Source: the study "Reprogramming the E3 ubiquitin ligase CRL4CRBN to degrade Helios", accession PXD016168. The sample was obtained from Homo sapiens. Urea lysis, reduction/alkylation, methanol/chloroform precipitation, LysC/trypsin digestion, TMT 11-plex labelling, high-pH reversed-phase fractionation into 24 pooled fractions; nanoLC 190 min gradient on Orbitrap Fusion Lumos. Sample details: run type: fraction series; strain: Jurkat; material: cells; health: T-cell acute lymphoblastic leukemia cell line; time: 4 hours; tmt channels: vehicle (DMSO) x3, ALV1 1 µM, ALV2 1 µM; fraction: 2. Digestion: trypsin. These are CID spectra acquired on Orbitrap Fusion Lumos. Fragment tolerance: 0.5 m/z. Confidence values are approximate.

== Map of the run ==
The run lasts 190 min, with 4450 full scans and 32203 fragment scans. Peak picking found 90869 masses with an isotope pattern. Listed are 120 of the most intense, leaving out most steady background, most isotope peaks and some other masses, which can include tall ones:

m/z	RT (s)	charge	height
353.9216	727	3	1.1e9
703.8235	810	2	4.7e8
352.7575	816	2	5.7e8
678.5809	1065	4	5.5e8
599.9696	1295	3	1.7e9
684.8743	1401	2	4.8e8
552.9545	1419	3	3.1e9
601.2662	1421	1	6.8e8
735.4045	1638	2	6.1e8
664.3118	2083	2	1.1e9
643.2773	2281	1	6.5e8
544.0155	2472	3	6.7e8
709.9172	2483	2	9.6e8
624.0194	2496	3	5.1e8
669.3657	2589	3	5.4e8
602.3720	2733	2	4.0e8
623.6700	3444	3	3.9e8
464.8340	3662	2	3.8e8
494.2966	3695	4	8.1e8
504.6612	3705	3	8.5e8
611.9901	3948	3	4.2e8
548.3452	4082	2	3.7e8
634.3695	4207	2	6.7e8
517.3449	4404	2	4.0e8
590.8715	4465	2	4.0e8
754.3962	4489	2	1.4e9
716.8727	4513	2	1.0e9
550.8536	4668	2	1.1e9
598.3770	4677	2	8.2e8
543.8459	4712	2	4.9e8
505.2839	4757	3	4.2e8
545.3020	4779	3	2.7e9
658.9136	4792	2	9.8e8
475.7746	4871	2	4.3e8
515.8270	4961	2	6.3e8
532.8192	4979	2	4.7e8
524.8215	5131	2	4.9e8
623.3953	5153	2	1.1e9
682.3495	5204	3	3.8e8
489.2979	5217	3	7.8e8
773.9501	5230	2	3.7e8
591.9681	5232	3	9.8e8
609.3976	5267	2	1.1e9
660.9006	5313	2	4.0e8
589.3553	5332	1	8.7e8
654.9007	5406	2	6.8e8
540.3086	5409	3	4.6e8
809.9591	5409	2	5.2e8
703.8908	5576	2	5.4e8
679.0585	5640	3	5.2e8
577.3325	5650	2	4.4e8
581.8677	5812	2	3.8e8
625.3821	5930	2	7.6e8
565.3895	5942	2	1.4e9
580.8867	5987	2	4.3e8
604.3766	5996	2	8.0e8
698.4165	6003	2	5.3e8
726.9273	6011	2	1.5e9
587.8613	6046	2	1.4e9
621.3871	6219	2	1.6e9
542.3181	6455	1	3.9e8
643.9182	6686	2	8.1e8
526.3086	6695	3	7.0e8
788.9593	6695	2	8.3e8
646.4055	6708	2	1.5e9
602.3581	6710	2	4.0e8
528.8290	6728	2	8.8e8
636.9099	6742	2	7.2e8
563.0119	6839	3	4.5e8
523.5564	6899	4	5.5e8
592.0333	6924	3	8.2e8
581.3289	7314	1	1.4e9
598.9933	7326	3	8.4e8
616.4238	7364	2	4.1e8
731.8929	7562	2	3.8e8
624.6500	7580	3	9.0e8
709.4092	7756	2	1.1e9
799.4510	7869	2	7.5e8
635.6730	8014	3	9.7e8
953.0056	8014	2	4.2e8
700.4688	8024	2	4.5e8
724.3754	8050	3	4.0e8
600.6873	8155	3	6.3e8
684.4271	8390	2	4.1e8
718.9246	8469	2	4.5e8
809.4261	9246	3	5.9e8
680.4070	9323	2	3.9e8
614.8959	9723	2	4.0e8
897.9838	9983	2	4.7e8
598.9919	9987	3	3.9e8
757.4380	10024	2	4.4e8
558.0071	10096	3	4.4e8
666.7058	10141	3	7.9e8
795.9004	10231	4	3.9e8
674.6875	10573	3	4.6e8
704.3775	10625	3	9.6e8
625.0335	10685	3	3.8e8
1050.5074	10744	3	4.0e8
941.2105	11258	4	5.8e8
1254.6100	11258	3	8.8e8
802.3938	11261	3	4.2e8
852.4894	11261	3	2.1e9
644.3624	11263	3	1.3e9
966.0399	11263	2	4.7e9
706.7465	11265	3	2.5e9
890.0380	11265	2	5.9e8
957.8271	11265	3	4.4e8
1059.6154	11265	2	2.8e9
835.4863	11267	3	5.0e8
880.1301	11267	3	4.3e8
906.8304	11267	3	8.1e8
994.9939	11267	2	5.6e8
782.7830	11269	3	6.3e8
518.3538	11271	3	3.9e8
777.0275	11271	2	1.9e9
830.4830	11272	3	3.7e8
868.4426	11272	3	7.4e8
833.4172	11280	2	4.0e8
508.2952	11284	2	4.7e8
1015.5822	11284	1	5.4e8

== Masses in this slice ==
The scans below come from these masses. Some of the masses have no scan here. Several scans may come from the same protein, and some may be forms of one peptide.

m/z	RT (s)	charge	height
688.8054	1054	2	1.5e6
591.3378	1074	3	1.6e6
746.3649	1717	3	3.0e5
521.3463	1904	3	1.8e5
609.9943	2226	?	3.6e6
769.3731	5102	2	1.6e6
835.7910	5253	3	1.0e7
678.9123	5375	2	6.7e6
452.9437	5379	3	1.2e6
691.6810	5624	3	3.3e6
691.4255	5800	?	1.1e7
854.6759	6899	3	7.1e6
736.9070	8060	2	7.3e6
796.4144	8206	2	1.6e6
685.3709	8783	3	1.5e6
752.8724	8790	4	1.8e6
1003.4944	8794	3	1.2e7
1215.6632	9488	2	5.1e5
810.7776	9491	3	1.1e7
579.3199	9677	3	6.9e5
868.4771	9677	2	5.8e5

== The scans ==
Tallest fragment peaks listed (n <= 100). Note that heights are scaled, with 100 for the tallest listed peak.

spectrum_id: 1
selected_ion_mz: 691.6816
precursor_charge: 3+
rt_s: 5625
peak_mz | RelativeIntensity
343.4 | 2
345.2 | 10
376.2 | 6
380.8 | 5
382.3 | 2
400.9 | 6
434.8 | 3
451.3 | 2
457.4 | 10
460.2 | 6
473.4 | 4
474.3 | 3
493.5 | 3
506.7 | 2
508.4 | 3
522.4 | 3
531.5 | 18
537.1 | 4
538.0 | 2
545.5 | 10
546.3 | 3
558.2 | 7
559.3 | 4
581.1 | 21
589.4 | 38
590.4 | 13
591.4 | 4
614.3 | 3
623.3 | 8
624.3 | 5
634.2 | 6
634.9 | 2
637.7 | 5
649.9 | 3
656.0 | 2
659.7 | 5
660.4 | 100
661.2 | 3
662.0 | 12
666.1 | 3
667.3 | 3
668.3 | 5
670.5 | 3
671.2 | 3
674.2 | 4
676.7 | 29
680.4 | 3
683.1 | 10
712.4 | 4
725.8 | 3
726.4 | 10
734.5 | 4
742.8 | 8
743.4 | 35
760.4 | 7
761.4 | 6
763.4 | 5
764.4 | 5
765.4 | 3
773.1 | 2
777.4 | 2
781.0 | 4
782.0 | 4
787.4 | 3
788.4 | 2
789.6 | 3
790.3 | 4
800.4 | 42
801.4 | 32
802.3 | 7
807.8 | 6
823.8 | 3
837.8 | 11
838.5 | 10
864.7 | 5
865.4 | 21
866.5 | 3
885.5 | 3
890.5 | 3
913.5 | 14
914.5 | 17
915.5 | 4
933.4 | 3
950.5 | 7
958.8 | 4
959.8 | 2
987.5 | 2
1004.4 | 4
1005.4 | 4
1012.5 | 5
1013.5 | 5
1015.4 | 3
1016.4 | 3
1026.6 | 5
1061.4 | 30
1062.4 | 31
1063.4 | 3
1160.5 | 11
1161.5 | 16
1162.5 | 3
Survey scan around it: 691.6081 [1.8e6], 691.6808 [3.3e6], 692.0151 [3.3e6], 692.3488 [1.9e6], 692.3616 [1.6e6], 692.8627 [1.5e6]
ID: (tmt)-IMDPNIVGS(fo)EHYDVAR 0.85
Protein: ATP synthase F(1) complex subunit beta, mitochondrial (ATP5F1B, P06576)
Interpreted peaks: 345.2 is y3 | 457.4 is b6^2 or y12-H2O^3 | 460.2 is y4 | 531.5 is y9^2 | 581.1 is y10^2 | 589.4 is b3 | 590.4 is b3+i | 623.3 is y5 | 742.8 is y13^2 | 760.4 is y6 | 800.4 is b5 or y14^2 | 913.5 is b6 | 914.5 is b14^2 | 1004.4 is y8 | 1012.5 is b7 | 1061.4 is y9 | 1160.5 is y10

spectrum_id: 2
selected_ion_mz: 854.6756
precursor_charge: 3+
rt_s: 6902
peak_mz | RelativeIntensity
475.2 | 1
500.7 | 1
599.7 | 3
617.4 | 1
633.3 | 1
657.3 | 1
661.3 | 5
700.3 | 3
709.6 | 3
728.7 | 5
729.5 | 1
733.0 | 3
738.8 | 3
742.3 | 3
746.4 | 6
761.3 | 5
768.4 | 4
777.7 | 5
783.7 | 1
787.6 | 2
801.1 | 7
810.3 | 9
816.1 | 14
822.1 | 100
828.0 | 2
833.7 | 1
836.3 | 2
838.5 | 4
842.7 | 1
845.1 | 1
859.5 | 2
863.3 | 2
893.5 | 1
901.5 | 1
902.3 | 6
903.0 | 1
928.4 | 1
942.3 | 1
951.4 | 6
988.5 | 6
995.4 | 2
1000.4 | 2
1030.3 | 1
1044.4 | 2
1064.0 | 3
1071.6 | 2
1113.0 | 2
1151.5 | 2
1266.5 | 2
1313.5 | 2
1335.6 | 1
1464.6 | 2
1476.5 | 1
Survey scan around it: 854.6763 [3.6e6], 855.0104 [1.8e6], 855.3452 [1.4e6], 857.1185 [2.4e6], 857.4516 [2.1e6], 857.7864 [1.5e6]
ID: (tmt)-C(cam)VGAELEYDS(ph)EHSDWHGFD 0.98
Protein: Adipose-secreted signaling protein (ADISSP, Q9GZN8)
Interpreted peaks: 599.7 is y10-H3PO4^2 | 661.3 is y5 | 728.7 is b17-H3PO4^3 | 733.0 is b11-H3PO4^2 | 738.8 is y12-H3PO4^2 | 746.4 is b5 | 777.7 is b18-H3PO4^3 | 787.6 is y12^2 | 810.3 is b18^3 | 822.1 is precursor-H3PO4^3 | 859.5 is b6 | 902.3 is b14-H3PO4^2 | 951.4 is b14^2 | 988.5 is b7 | 1044.4 is b15^2 | 1064.0 is b16-H3PO4^2 | 1151.5 is b8 | 1266.5 is b9 | 1313.5 is y11-H3PO4 | 1335.6 is b10-H3PO4 | 1464.6 is b11-H3PO4

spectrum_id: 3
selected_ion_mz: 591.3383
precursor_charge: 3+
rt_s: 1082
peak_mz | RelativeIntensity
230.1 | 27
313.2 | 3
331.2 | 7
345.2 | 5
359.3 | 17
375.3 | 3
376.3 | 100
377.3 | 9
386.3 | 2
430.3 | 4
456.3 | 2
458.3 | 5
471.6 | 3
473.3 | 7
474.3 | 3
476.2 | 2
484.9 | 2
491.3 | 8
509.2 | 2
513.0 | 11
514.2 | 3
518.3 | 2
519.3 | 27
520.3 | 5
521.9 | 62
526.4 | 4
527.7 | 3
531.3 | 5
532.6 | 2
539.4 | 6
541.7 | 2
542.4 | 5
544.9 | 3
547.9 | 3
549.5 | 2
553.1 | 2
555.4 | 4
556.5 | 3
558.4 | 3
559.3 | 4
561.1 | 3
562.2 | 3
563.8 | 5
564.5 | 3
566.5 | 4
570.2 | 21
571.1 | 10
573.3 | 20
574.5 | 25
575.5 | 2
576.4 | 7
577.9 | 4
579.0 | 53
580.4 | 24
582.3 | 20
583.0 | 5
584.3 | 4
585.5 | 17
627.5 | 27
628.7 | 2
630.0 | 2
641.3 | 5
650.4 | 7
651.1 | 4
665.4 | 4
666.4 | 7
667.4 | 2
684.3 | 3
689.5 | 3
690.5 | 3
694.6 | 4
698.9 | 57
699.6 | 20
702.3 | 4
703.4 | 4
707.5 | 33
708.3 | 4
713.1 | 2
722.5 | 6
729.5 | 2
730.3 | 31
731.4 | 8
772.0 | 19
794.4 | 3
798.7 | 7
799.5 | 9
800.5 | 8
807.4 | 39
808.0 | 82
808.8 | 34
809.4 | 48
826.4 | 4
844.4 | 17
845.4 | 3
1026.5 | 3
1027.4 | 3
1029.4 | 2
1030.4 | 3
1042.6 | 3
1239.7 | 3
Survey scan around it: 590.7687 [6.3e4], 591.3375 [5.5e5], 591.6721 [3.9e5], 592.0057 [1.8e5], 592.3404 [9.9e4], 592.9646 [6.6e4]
ID: (tmt)-EC(cam)PNPK(tmt)PDK(tmt) 0.99
Protein: Semaphorin-7A (SEMA7A, O75326)
Interpreted peaks: 331.2 is a1 | 359.3 is b1 | 376.3 is y1 | 377.3 is y1+i | 491.3 is y2 or a2 | 513.0 is y5-H2O^2 | 519.3 is b2 | 520.3 is b2+i | 521.9 is y5^2 | 579.0 is y6^2 | 585.5 is precursor-H2O^3 | 627.5 is y7^2 | 698.9 is b8^2 | 707.5 is y8^2 | 730.3 is b4 | 731.4 is b4+i | 809.4 is b5-H2O | 1042.6 is y5

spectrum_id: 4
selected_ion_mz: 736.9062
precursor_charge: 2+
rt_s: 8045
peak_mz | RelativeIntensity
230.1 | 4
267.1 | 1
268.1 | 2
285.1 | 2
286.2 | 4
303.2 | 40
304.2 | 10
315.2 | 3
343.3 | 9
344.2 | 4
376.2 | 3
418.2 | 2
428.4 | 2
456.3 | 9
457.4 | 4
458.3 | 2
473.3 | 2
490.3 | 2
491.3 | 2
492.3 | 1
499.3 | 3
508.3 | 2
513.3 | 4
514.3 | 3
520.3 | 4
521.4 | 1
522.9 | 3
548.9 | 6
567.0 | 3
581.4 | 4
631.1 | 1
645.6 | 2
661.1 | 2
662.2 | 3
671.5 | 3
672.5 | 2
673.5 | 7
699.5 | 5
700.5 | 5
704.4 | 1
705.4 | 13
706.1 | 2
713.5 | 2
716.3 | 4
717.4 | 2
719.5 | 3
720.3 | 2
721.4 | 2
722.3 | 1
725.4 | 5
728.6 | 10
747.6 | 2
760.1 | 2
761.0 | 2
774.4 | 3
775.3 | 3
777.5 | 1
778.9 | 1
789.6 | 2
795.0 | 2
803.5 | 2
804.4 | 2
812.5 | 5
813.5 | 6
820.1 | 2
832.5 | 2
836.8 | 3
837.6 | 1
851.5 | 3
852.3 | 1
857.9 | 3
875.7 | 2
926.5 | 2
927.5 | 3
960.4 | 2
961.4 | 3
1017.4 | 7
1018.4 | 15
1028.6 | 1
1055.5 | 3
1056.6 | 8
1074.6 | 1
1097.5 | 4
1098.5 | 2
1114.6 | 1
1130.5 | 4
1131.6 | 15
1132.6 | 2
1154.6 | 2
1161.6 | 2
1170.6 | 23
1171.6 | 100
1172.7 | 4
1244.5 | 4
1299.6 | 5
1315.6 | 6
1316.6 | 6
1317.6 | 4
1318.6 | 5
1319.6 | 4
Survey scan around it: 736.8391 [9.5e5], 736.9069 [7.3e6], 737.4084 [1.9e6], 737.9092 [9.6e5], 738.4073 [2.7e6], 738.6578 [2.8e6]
ID: (tmt)-LIGWLNEDQR 0.99
Protein: E3 ubiquitin-protein ligase listerin (LTN1, O94822)
Interpreted peaks: 286.2 is y2-NH3 | 303.2 is y2 | 315.2 is a1 | 343.3 is b1 | 418.2 is y3 | 456.3 is b2 | 457.4 is b2+i | 513.3 is b3 | 671.5 is a4 | 699.5 is b4 | 774.4 is y6 | 812.5 is b5 | 1017.4 is y8 | 1055.5 is b7 | 1130.5 is y9 | 1170.6 is b8

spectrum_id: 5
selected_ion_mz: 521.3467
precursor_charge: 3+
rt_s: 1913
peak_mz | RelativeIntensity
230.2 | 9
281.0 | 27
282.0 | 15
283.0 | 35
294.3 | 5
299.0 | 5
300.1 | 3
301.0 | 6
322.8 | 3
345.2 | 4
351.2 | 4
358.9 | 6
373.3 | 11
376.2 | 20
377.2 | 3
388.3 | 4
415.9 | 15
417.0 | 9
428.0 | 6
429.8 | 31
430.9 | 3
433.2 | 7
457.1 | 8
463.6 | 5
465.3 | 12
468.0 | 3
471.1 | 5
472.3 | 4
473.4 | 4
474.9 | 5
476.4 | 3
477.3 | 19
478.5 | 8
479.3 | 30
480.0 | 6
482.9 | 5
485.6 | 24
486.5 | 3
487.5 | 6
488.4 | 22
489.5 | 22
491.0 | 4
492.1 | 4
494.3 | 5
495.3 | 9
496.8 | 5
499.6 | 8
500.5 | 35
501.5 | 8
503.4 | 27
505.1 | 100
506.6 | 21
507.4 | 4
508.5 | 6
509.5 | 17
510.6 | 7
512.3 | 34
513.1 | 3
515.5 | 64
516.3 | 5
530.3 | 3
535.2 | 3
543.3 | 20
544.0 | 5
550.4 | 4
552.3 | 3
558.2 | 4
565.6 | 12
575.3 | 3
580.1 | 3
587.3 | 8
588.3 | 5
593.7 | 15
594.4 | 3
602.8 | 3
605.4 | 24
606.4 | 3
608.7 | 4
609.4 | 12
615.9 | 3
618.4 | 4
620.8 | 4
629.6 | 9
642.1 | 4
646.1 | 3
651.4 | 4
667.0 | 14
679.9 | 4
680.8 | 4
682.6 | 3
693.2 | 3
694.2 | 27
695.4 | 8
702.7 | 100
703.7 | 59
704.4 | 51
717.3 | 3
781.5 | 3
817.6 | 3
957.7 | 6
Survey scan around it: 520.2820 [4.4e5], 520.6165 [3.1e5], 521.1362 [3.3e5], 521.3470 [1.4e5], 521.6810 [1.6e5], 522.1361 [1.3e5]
ID: no reliable match

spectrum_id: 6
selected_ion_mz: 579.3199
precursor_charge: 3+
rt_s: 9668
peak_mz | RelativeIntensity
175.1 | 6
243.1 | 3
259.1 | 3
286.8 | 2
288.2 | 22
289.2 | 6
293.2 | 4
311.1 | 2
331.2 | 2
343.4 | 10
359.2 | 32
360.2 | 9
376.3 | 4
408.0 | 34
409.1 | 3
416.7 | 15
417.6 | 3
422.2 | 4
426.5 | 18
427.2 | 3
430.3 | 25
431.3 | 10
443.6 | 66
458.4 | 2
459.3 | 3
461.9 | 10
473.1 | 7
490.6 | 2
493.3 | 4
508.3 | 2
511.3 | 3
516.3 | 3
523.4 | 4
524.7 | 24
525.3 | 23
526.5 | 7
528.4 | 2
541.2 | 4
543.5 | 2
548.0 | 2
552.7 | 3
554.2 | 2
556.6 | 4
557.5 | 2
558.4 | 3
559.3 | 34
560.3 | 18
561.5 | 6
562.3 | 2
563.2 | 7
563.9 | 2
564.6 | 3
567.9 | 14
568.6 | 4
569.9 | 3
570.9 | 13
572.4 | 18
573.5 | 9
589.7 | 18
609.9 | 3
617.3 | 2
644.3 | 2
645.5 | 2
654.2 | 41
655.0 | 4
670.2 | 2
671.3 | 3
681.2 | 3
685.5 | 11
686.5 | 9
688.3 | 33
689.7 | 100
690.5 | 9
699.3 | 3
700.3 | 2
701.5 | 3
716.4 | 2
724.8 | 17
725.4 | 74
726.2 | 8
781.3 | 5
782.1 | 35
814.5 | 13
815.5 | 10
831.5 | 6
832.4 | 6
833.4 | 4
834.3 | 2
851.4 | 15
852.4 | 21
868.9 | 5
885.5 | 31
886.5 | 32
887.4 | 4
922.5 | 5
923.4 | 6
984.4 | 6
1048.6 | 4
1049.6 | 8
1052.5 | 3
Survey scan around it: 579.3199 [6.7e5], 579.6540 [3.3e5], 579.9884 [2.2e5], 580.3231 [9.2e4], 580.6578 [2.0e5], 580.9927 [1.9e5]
ID: (tmt)-QTILEAYEEAALR 0.99
Protein: Zinc finger translocation-associated protein (ZFTA, C9JLR9)
Interpreted peaks: 175.1 is y1 | 288.2 is y2 | 343.4 is b4^2 | 359.2 is y3 | 360.2 is y3+i | 426.5 is y7^2 | 430.3 is y4 | 431.3 is y4+i | 443.6 is b6^2 | 459.3 is b2 | 461.9 is y8^2 | 524.7 is b7^2 | 559.3 is y5 | 572.4 is b3 | 589.7 is b8^2 | 654.2 is b9^2 | 685.5 is b4 | 688.3 is y6 | 689.7 is b10^2 or y12^2 | 724.8 is b11^2 | 814.5 is b5 | 851.4 is y7 | 885.5 is b6 | 922.5 is y8 | 1048.6 is b7

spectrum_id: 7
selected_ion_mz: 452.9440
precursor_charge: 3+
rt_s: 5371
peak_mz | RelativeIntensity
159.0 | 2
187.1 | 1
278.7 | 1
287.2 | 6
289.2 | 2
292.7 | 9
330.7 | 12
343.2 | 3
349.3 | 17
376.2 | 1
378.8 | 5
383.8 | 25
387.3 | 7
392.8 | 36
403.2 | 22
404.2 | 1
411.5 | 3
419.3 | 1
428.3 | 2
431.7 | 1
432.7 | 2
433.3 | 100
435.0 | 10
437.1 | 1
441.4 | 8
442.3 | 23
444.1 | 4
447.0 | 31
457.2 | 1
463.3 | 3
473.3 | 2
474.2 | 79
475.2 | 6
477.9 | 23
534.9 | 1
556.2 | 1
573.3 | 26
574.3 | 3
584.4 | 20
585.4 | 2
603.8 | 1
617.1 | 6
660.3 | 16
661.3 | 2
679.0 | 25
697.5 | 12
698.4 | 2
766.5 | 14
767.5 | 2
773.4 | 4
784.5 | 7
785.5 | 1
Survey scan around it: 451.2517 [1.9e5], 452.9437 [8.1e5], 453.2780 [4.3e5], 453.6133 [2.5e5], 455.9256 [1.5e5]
ID: (tmt)-LIQLSVANNR 0.99
Protein: Centrosomal protein of 97 kDa (CEP97, Q8IW35)
Interpreted peaks: 287.2 is y5^2 | 292.7 is b3^2 | 330.7 is y6^2 | 343.2 is b1 | 349.3 is b4^2 | 383.8 is b5-H2O^2 | 387.3 is y7^2 | 392.8 is b5^2 | 403.2 is y3 | 404.2 is y3+i | 428.3 is a2 | 433.3 is b6-H2O^2 | 442.3 is b6^2 or y8-H2O^2 | 447.0 is precursor-H2O^3 | 474.2 is y4 | 475.2 is y4+i | 477.9 is b7^2 | 573.3 is y5 | 574.3 is y5+i | 584.4 is b3 | 585.4 is b3+i | 660.3 is y6 | 661.3 is y6+i | 697.5 is b4 | 698.4 is b4+i | 766.5 is b5-H2O | 773.4 is y7 | 784.5 is b5 | 785.5 is b5+i

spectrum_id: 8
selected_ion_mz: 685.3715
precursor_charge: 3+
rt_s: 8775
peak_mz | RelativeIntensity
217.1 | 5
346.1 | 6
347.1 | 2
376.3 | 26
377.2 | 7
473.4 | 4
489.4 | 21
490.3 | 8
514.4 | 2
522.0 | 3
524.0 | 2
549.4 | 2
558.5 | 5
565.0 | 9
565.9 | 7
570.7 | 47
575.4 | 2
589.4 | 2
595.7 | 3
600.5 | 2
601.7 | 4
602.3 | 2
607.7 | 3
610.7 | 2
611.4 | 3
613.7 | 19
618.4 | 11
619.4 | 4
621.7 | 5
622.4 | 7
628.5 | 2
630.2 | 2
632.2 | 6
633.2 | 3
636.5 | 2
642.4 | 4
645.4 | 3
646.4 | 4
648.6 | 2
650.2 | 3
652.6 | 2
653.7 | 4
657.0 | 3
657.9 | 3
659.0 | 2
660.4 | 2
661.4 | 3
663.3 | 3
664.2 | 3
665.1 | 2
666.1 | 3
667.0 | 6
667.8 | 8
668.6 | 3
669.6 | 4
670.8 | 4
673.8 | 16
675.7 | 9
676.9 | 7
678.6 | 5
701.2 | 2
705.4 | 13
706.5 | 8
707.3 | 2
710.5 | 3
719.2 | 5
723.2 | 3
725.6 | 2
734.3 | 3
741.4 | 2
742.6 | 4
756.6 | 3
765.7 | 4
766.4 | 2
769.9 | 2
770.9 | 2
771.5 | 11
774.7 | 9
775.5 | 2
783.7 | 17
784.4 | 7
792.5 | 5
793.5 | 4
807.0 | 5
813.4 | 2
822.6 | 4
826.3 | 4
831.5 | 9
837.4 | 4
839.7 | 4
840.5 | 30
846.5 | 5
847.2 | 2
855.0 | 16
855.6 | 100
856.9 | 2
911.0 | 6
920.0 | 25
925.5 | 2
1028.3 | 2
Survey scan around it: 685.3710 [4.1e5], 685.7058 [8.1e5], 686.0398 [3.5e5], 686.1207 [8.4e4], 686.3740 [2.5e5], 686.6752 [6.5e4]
ID: SEEPAGQILSHLSSELK(tmt) 0.99
Protein: Serine/arginine repetitive matrix protein 2 (SRRM2, Q9UQ35)
Interpreted peaks: 217.1 is b2 | 346.1 is b3 | 376.3 is y1 | 377.2 is y1+i | 489.4 is y2 | 490.3 is y2+i | 570.7 is y14^3 | 613.7 is y15^3 or y9-NH3^2 | 618.4 is y3 | 619.4 is y3+i | 675.7 is b13^2 | 705.4 is y4 | 783.7 is b15^2 | 792.5 is y5 | 855.0 is y14^2

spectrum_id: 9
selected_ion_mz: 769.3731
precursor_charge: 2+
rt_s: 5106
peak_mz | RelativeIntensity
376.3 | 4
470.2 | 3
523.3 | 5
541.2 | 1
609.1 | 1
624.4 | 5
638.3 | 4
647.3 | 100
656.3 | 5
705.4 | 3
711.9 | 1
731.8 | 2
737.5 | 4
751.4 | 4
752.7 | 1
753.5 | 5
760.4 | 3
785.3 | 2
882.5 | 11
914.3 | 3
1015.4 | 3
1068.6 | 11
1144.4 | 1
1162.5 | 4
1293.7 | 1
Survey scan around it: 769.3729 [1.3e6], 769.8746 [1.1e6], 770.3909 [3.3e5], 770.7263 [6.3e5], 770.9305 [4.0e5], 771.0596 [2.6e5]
ID: DEPGAWEETFK(tmt) 0.99
Protein: Neutral alpha-glucosidase AB (GANAB, Q14697)
Interpreted peaks: 376.3 is y1 | 470.2 is b5 | 523.3 is y2 | 624.4 is y3 | 638.3 is b6-H2O | 647.3 is y9^2 | 656.3 is b6 | 753.5 is y4 | 760.4 is precursor-H2O^2 | 785.3 is b7 | 882.5 is y5 | 914.3 is b8 | 1015.4 is b9 | 1068.6 is y6 | 1144.4 is b10-H2O | 1162.5 is b10 | 1293.7 is y9

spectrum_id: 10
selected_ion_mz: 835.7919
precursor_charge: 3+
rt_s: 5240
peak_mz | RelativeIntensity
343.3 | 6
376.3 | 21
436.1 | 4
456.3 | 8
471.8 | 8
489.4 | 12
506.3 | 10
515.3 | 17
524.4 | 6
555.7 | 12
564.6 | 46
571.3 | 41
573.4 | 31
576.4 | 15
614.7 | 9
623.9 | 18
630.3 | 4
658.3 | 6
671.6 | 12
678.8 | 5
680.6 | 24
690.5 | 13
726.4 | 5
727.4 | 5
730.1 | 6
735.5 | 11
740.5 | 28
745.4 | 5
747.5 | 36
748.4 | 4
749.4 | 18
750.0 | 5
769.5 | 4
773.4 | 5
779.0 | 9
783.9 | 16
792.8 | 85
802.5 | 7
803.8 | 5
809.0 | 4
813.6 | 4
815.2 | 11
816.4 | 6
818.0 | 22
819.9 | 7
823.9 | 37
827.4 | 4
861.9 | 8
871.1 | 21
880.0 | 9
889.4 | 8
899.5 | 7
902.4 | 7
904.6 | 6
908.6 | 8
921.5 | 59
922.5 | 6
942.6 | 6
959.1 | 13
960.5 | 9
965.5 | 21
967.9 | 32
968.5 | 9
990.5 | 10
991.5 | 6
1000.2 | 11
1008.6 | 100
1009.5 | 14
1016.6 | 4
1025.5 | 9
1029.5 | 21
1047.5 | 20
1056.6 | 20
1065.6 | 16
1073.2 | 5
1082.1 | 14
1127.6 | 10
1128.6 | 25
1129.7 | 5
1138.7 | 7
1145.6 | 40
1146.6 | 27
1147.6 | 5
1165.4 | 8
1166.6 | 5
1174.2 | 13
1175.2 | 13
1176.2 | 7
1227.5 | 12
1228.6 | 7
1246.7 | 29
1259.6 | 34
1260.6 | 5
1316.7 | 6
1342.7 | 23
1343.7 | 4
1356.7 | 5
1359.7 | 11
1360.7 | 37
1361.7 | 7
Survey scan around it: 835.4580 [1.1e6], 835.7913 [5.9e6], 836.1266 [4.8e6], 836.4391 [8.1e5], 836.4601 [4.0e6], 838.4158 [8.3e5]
ID: (tmt)-LIDSSGSASVLTHSSSGNSLK(tmt) 0.99
Protein: Oxysterol-binding protein-related protein 9 (OSBPL9, Q96SU4)
Interpreted peaks: 343.3 is b1 | 376.3 is y1 | 456.3 is b2 | 489.4 is y2 | 571.3 is b3 | 573.4 is y9^2 | 576.4 is y3 | 623.9 is y10^2 | 658.3 is b4 | 680.6 is y11^2 | 690.5 is y4 | 727.4 is b5-H2O | 730.1 is y12^2 | 740.5 is b13-H2O^2 | 745.4 is b5 | 747.5 is y5 | 748.4 is y5+i | 749.4 is b13^2 | 773.4 is y13^2 | 783.9 is b14-H2O^2 | 792.8 is b14^2 | 802.5 is b6 | 809.0 is y14^2 | 816.4 is y6-H2O | 827.4 is b15-H2O^2 | 871.1 is b16-H2O^2 | 880.0 is b16^2 | 889.4 is b7 | 904.6 is y7-NH3 | 908.6 is b17^2 | 921.5 is y7 | 922.5 is y7+i | 942.6 is b8-H2O | 959.1 is y18-H2O^2 | 960.5 is b8 | 965.5 is b18^2 | 967.9 is y18^2 | 990.5 is y8-H2O | 1000.2 is b19-H2O^2 | 1008.6 is y8 | 1009.5 is y8+i | 1025.5 is y19^2 | 1029.5 is b9-H2O | 1047.5 is b9 | 1056.6 is b20-H2O^2 | 1065.6 is b20^2 | 1082.1 is y20^2 | 1127.6 is y9-H2O | 1128.6 is y9-NH3 or b10-H2O | 1145.6 is y9 | 1246.7 is y10 | 1259.6 is b11 | 1260.6 is b11+i | 1342.7 is b12-H2O or y11-NH3 | 1359.7 is y11 | 1360.7 is b12 | 1361.7 is b12+i

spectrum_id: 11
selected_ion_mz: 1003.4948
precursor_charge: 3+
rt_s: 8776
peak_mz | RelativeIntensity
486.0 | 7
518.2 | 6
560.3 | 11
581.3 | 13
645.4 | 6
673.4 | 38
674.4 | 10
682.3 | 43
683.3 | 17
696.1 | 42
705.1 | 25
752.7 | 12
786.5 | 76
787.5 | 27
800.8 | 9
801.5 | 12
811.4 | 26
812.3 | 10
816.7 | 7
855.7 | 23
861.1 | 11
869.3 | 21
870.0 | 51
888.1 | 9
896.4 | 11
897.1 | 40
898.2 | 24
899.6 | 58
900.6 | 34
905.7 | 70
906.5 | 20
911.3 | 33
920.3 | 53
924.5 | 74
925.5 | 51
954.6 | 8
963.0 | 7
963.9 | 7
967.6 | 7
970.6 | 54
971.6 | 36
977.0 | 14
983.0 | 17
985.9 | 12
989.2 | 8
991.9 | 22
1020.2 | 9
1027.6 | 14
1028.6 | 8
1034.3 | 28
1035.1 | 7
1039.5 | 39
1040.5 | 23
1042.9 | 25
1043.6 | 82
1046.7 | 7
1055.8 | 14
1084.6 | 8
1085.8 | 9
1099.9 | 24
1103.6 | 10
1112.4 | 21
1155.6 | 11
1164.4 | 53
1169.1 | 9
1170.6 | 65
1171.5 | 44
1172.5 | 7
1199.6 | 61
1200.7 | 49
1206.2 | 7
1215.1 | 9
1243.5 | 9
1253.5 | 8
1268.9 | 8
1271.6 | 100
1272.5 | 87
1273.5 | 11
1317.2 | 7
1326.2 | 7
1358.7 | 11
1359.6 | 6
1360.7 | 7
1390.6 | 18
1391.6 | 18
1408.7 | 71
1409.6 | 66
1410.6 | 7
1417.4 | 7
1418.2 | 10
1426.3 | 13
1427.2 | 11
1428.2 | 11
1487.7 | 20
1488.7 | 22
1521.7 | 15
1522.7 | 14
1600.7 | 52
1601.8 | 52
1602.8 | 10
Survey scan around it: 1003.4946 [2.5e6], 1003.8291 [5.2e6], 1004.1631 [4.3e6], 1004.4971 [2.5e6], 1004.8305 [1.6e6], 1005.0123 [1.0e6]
ID: (tmt)-ENSLILAGGDC(cam)QLHTMDLETGTFTR 0.99
Protein: THO complex subunit 6 (THOC6, Q86W42)
Interpreted peaks: 486.0 is b7^2 | 560.3 is b3 | 581.3 is y5 | 645.4 is a4 | 673.4 is b4 | 674.4 is b4+i | 682.3 is y6 | 683.3 is y6+i | 705.1 is y12^2 | 786.5 is b5 | 787.5 is b5+i | 800.8 is b13^2 | 811.4 is y7 | 812.3 is y7+i | 869.3 is b14^2 | 899.6 is b6 | 900.6 is b6+i | 905.7 is y15^2 | 920.3 is b15^2 | 924.5 is y8 | 925.5 is y8+i | 963.0 is y16^2 | 970.6 is b7 | 971.6 is b7+i | 1020.2 is y18^2 | 1027.6 is b8 | 1028.6 is b8+i | 1039.5 is y9 | 1040.5 is y9+i | 1042.9 is b17^2 | 1046.7 is y19-H2O^2 | 1055.8 is y19^2 | 1084.6 is b9 | 1112.4 is y20^2 | 1164.4 is b19^2 | 1170.6 is y10 | 1171.5 is y10+i | 1199.6 is b10 | 1200.7 is b10+i | 1253.5 is y11-H2O | 1268.9 is y23^2 | 1271.6 is y11 | 1272.5 is y11+i | 1408.7 is y12 | 1409.6 is y12+i | 1487.7 is b12 | 1488.7 is b12+i | 1521.7 is y13 | 1522.7 is y13+i | 1600.7 is b13 | 1601.8 is b13+i

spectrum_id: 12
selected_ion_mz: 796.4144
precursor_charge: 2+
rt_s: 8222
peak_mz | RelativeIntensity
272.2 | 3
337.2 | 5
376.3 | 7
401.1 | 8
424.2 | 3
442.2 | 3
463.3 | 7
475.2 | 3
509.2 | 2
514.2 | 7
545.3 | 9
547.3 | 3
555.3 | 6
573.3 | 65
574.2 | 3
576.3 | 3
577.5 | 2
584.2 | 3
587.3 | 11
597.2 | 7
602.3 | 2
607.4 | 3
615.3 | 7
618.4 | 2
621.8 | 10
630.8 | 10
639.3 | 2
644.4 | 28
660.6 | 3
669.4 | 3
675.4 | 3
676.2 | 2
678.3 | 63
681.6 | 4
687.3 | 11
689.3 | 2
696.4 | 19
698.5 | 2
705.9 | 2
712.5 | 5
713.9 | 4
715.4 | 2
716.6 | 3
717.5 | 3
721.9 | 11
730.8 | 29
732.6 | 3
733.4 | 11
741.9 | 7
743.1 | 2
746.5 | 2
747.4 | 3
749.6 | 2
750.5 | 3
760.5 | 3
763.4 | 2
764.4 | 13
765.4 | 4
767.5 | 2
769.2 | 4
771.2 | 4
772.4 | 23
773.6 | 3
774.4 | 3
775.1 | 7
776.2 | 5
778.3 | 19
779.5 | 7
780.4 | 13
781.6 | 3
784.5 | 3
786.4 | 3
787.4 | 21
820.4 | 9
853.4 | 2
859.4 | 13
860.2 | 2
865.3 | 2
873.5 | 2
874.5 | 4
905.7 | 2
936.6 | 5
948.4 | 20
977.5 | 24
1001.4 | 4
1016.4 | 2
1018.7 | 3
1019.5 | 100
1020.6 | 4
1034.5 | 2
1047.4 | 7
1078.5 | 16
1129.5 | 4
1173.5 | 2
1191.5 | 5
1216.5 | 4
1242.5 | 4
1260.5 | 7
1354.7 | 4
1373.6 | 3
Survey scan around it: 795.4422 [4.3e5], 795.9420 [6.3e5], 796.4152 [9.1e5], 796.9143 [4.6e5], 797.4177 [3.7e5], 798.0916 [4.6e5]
ID: (tmt)-DSLVQSC(cam)PGSLSL 0.99
Protein: Serine/arginine repetitive matrix protein 2 (SRRM2, Q9UQ35)
Interpreted peaks: 545.3 is b3 | 555.3 is y6-H2O | 573.3 is y6 | 574.2 is y6+i | 644.4 is b4 | 715.4 is y7-H2O | 733.4 is y7 | 772.4 is b5 | 773.6 is b5+i | 787.4 is precursor-H2O^2 | 820.4 is y8 | 859.4 is b6 | 948.4 is y9 | 1001.4 is b7-H2O | 1019.5 is b7 | 1020.6 is b7+i | 1047.4 is y10 | 1173.5 is b9 | 1242.5 is b10-H2O | 1260.5 is b10 | 1373.6 is b11

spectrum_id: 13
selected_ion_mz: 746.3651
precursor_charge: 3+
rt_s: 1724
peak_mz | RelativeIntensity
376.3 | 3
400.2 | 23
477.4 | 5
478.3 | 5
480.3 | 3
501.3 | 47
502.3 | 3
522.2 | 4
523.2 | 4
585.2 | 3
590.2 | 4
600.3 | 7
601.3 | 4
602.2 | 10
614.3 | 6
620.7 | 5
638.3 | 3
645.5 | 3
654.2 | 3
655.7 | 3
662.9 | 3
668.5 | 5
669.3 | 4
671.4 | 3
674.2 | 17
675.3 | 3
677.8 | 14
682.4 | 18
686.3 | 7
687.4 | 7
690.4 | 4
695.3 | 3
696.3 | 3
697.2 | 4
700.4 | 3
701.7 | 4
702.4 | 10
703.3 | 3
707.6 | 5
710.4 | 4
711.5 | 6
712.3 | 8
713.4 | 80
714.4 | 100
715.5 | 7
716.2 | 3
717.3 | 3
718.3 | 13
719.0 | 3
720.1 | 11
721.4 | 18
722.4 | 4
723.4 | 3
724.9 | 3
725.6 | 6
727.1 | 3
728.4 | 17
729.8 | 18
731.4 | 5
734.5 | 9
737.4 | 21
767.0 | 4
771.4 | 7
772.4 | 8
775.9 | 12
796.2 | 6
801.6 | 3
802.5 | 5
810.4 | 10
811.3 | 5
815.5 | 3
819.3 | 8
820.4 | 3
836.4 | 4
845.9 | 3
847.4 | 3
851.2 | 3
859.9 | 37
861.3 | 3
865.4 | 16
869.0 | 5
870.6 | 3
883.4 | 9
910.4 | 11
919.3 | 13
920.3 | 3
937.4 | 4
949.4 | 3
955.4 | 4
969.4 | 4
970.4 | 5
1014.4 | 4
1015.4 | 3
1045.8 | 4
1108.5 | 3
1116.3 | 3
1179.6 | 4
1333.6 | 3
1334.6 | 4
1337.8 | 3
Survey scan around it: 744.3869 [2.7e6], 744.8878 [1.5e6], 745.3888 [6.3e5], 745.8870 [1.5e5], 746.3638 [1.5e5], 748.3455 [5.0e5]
ID: (tmt)-QGSITS(ph)PQANEQSVTPQR 0.50 or (tmt)-QGS(ph)ITSPQANEQSVTPQR 0.35 or (tmt)-QGSIT(ph)SPQANEQSVTPQR 0.10
The doubt is over which residue is modified.
Protein: Serine/arginine repetitive matrix protein 2 (SRRM2, Q9UQ35)
Interpreted peaks (best match): 400.2 is y3 | 501.3 is y4 | 600.3 is y5 | 677.8 is y12^2 | 687.4 is y6 | 713.4 is precursor-H3PO4^3 | 775.9 is b12^2 | 810.4 is b13-H2O^2 | 815.5 is y7 | 819.3 is b13^2 or y15-H3PO4^2 | 859.9 is b14-H2O^2 | 865.4 is b6-H2O | 883.4 is b6 | 910.4 is b15-H2O^2 | 919.3 is b15^2 or b16-H3PO4^2 | 1108.5 is b8 | 1179.6 is b9

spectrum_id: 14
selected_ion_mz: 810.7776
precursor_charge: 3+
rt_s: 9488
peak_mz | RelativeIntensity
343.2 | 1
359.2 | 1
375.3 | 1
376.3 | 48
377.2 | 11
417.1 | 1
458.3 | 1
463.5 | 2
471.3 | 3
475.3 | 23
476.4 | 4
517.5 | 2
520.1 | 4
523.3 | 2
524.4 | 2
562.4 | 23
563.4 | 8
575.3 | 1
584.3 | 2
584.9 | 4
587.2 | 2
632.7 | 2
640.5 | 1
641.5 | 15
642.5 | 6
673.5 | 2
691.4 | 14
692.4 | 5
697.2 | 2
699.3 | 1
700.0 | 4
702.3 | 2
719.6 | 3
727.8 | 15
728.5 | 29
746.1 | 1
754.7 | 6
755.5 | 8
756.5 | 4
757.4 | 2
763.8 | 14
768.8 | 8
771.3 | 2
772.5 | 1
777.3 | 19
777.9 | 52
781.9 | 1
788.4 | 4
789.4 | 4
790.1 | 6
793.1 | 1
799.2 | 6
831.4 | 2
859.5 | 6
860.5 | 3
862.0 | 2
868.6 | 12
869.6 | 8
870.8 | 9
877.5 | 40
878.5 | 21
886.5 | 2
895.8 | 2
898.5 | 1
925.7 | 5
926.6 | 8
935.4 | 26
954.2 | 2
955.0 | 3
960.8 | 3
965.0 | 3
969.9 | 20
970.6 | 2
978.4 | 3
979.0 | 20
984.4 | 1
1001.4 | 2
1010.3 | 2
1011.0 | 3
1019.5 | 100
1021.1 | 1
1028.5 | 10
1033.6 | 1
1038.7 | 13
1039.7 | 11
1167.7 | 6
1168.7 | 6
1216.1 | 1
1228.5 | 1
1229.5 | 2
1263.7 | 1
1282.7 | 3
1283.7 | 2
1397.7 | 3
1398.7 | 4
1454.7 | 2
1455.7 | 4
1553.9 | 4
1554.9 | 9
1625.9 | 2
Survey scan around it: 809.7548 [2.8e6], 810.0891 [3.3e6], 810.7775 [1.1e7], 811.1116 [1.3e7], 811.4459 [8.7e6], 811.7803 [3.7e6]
ID: (tmt)-LQGINLGLEDDGVADESVK(tmt) 0.99
Protein: Centrosomal protein of 97 kDa (CEP97, Q8IW35)
Interpreted peaks: 376.3 is y1 | 377.2 is y1+i | 471.3 is b2 | 475.3 is y2 | 476.4 is y2+i | 562.4 is y3 | 563.4 is y3+i | 584.3 is b9^2 | 641.5 is b4 | 642.5 is b4+i | 691.4 is y4 | 692.4 is y4+i | 727.8 is b12^2 | 755.5 is b5 | 756.5 is b5+i | 777.3 is b13^2 | 788.4 is y5-H2O | 859.5 is y6-H2O | 868.6 is b6 | 869.6 is b6+i | 870.8 is b15^2 | 877.5 is y6 | 878.5 is y6+i | 925.7 is b7 | 935.4 is b16^2 | 978.4 is b17^2 | 1028.5 is b18^2 | 1038.7 is b8 | 1039.7 is b8+i | 1167.7 is b9 | 1263.7 is y10 | 1282.7 is b10 | 1283.7 is b10+i | 1397.7 is b11 | 1454.7 is b12 | 1553.9 is b13

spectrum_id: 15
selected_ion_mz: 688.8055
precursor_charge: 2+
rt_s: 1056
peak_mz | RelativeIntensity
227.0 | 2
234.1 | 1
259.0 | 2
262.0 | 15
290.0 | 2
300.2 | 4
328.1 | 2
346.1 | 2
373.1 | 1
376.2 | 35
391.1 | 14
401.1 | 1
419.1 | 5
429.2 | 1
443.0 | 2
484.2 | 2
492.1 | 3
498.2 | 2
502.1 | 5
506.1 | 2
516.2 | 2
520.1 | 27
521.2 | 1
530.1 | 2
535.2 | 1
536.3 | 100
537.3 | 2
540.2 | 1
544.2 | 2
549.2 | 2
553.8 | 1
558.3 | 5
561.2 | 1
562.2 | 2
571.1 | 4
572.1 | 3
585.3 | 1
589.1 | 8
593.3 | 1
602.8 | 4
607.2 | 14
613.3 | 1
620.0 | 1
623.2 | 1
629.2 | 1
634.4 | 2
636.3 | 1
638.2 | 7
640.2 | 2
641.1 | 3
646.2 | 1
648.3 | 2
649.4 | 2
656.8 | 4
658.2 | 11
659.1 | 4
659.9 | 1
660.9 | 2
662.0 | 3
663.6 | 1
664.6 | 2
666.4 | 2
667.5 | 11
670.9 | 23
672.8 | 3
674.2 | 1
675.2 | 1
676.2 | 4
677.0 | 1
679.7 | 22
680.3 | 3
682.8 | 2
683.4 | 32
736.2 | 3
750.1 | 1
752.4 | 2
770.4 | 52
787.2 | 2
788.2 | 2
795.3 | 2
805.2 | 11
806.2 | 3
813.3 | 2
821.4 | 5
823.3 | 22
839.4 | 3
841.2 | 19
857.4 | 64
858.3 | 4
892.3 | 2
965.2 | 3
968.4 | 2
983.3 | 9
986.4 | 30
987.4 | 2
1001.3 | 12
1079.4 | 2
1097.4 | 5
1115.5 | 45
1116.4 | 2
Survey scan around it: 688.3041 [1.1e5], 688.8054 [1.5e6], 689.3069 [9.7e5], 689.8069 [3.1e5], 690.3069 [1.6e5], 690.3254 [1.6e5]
ID: TC(cam)EESSFC(cam)K(tmt) 0.99
Protein: Neutral alpha-glucosidase AB (GANAB, Q14697)
Interpreted peaks: 262.0 is b2 | 376.2 is y1 | 391.1 is b3 | 492.1 is a4 | 502.1 is b4-H2O | 520.1 is b4 | 521.2 is b4+i | 536.3 is y2 | 537.3 is y2+i | 558.3 is y7^2 | 589.1 is b5-H2O | 607.2 is b5 | 638.2 is y8^2 | 676.2 is b6-H2O | 677.0 is b6-H2O+i | 679.7 is precursor-H2O^2 | 683.4 is y3 | 752.4 is y4-H2O | 770.4 is y4 | 813.3 is a7 | 823.3 is b7-H2O | 839.4 is y5-H2O | 841.2 is b7 | 857.4 is y5 | 858.3 is y5+i | 968.4 is y6-H2O | 983.3 is b8-H2O | 986.4 is y6 | 987.4 is y6+i | 1001.3 is b8 | 1097.4 is y7-H2O | 1115.5 is y7 | 1116.4 is y7+i

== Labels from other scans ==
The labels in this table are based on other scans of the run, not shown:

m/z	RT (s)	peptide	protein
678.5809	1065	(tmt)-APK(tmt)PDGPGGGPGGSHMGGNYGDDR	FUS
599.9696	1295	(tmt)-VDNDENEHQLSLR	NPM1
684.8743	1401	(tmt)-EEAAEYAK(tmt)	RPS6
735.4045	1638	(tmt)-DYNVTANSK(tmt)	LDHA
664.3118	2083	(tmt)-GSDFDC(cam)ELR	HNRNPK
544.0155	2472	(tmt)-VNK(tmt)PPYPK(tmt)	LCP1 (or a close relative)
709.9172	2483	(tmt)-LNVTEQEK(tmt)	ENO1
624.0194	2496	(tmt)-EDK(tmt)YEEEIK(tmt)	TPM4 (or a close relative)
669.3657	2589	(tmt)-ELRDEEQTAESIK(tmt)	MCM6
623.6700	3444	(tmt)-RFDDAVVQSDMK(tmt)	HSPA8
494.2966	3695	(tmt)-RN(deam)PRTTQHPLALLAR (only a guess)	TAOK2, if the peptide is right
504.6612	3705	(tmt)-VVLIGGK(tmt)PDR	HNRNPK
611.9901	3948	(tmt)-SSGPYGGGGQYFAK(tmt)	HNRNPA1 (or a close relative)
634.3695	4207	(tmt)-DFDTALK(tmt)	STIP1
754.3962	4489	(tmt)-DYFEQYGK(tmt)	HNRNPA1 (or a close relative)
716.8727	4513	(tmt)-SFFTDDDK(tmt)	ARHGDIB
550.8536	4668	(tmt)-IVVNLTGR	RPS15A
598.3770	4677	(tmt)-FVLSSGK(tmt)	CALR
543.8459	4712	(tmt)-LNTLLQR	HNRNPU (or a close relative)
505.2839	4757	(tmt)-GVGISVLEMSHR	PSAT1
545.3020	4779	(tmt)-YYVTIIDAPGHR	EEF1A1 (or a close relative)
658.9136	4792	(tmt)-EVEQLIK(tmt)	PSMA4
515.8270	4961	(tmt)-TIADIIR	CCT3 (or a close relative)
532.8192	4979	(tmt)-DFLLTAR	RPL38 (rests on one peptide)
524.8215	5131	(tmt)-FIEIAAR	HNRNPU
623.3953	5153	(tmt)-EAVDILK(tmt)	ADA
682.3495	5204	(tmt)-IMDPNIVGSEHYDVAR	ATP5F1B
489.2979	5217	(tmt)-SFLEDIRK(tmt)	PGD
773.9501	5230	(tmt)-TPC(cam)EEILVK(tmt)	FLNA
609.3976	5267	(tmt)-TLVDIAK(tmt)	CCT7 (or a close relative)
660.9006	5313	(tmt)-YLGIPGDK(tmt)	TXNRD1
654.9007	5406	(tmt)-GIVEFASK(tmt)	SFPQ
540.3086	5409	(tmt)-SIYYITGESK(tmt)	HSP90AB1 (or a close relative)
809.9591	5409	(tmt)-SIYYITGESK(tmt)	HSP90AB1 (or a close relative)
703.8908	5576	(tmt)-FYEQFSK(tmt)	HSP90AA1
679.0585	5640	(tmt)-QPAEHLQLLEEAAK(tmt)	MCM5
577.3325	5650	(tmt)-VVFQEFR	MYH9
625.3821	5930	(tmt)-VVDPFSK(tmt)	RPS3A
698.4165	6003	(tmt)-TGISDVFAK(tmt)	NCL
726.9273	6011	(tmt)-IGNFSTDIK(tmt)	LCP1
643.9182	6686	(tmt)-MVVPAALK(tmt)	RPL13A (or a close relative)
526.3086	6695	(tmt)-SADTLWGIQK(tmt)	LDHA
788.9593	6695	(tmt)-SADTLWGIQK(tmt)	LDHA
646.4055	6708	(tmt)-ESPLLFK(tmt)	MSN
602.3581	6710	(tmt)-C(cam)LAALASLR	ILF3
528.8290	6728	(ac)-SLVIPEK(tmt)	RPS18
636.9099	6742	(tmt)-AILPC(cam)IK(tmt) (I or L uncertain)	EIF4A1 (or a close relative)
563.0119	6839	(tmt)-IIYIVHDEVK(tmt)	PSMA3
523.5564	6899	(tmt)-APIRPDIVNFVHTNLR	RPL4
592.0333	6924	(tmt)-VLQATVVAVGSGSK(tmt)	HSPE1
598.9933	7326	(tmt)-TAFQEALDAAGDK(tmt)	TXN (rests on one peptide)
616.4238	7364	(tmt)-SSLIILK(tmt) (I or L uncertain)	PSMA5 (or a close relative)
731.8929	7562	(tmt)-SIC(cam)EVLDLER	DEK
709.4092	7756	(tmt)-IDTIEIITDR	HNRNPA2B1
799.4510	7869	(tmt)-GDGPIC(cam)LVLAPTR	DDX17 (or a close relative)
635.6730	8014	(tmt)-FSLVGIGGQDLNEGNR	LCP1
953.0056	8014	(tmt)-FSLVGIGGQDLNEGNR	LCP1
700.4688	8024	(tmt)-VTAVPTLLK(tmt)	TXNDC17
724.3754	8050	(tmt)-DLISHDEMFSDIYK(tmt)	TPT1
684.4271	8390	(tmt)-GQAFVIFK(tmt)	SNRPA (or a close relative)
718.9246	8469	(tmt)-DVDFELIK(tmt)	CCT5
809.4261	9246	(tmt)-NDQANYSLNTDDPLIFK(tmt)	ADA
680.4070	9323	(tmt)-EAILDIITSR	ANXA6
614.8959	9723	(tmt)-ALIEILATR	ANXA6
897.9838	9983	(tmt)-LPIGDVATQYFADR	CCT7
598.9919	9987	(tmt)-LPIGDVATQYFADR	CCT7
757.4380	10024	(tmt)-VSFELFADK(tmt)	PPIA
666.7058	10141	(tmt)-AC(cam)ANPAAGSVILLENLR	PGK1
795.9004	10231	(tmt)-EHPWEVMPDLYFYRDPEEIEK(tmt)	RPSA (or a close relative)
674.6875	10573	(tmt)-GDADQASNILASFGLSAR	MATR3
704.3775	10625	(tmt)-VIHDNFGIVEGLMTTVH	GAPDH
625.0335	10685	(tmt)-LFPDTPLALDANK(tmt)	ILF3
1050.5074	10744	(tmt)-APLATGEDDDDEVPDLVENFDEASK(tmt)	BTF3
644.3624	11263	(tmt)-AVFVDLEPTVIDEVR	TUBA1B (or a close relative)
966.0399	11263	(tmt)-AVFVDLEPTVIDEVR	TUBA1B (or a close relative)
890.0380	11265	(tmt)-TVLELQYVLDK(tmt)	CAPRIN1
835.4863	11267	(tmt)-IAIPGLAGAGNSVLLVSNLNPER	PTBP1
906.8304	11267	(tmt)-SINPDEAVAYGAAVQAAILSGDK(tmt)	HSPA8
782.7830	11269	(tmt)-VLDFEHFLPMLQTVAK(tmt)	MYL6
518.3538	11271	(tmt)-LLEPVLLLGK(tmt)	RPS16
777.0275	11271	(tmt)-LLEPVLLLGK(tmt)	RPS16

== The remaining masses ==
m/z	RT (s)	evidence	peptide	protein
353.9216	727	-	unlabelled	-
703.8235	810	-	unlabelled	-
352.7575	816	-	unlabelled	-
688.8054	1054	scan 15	TC(cam)EESSFC(cam)K(tmt)	GANAB
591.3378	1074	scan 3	(tmt)-EC(cam)PNPK(tmt)PDK(tmt)	SEMA7A
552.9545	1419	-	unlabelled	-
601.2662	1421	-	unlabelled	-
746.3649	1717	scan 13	(tmt)-QGSITS(ph)PQANEQSVTPQR (site uncertain)	SRRM2
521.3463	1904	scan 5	unlabelled	-
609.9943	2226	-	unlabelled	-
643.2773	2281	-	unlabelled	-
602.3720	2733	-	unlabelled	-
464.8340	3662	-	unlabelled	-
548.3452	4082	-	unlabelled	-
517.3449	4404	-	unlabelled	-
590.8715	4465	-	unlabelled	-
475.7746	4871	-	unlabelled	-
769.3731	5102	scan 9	DEPGAWEETFK(tmt)	GANAB
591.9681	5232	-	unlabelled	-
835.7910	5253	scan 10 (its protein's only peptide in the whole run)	(tmt)-LIDSSGSASVLTHSSSGNSLK(tmt)	OSBPL9 (rests on one peptide)
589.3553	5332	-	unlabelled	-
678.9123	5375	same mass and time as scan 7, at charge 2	(tmt)-LIQLSVANNR	CEP97
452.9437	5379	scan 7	(tmt)-LIQLSVANNR	CEP97
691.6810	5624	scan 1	(tmt)-IMDPNIVGS(fo)EHYDVAR	ATP5F1B
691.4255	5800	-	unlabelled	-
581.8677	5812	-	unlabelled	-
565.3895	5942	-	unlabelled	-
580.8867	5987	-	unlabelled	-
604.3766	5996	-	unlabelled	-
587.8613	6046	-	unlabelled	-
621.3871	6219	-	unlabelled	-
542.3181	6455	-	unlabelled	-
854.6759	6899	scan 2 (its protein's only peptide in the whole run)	(tmt)-C(cam)VGAELEYDS(ph)EHSDWHGFD	ADISSP (rests on one peptide)
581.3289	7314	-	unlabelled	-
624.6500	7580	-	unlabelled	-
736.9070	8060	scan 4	(tmt)-LIGWLNEDQR	LTN1
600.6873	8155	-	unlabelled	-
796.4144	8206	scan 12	(tmt)-DSLVQSC(cam)PGSLSL	SRRM2
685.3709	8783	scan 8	SEEPAGQILSHLSSELK(tmt)	SRRM2
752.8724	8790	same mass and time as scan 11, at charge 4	(tmt)-ENSLILAGGDC(cam)QLHTMDLETGTFTR	THOC6
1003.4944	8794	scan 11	(tmt)-ENSLILAGGDC(cam)QLHTMDLETGTFTR	THOC6
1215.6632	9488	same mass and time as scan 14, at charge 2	(tmt)-LQGINLGLEDDGVADESVK(tmt)	CEP97
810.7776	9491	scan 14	(tmt)-LQGINLGLEDDGVADESVK(tmt)	CEP97
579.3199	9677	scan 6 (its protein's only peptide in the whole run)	(tmt)-QTILEAYEEAALR	ZFTA (rests on one peptide)
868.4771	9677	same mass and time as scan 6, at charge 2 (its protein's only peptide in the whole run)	(tmt)-QTILEAYEEAALR	ZFTA (rests on one peptide)
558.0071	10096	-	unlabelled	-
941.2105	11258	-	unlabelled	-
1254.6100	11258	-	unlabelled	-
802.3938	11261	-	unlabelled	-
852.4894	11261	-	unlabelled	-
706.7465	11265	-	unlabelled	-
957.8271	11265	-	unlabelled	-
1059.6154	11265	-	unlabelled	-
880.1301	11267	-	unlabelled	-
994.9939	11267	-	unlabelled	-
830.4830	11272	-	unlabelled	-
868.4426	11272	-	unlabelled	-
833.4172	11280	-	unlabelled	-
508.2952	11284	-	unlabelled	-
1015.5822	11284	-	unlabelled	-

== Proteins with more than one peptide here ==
- Scans 7 and 14: 2 peptides of Centrosomal protein of 97 kDa (CEP97, Q8IW35). These scans cover residues 60-69 and 423-441 of its 865 residues.
- Scans 8, 12 and 13: 3 peptides of Serine/arginine repetitive matrix protein 2 (SRRM2, Q9UQ35). These scans cover residues 852-869, 1023-1035 and 1245-1261 of its 2752 residues.
- Scans 9 and 15: 2 peptides of Neutral alpha-glucosidase AB (GANAB, Q14697). These scans cover residues 40-48 and 221-231 of its 944 residues.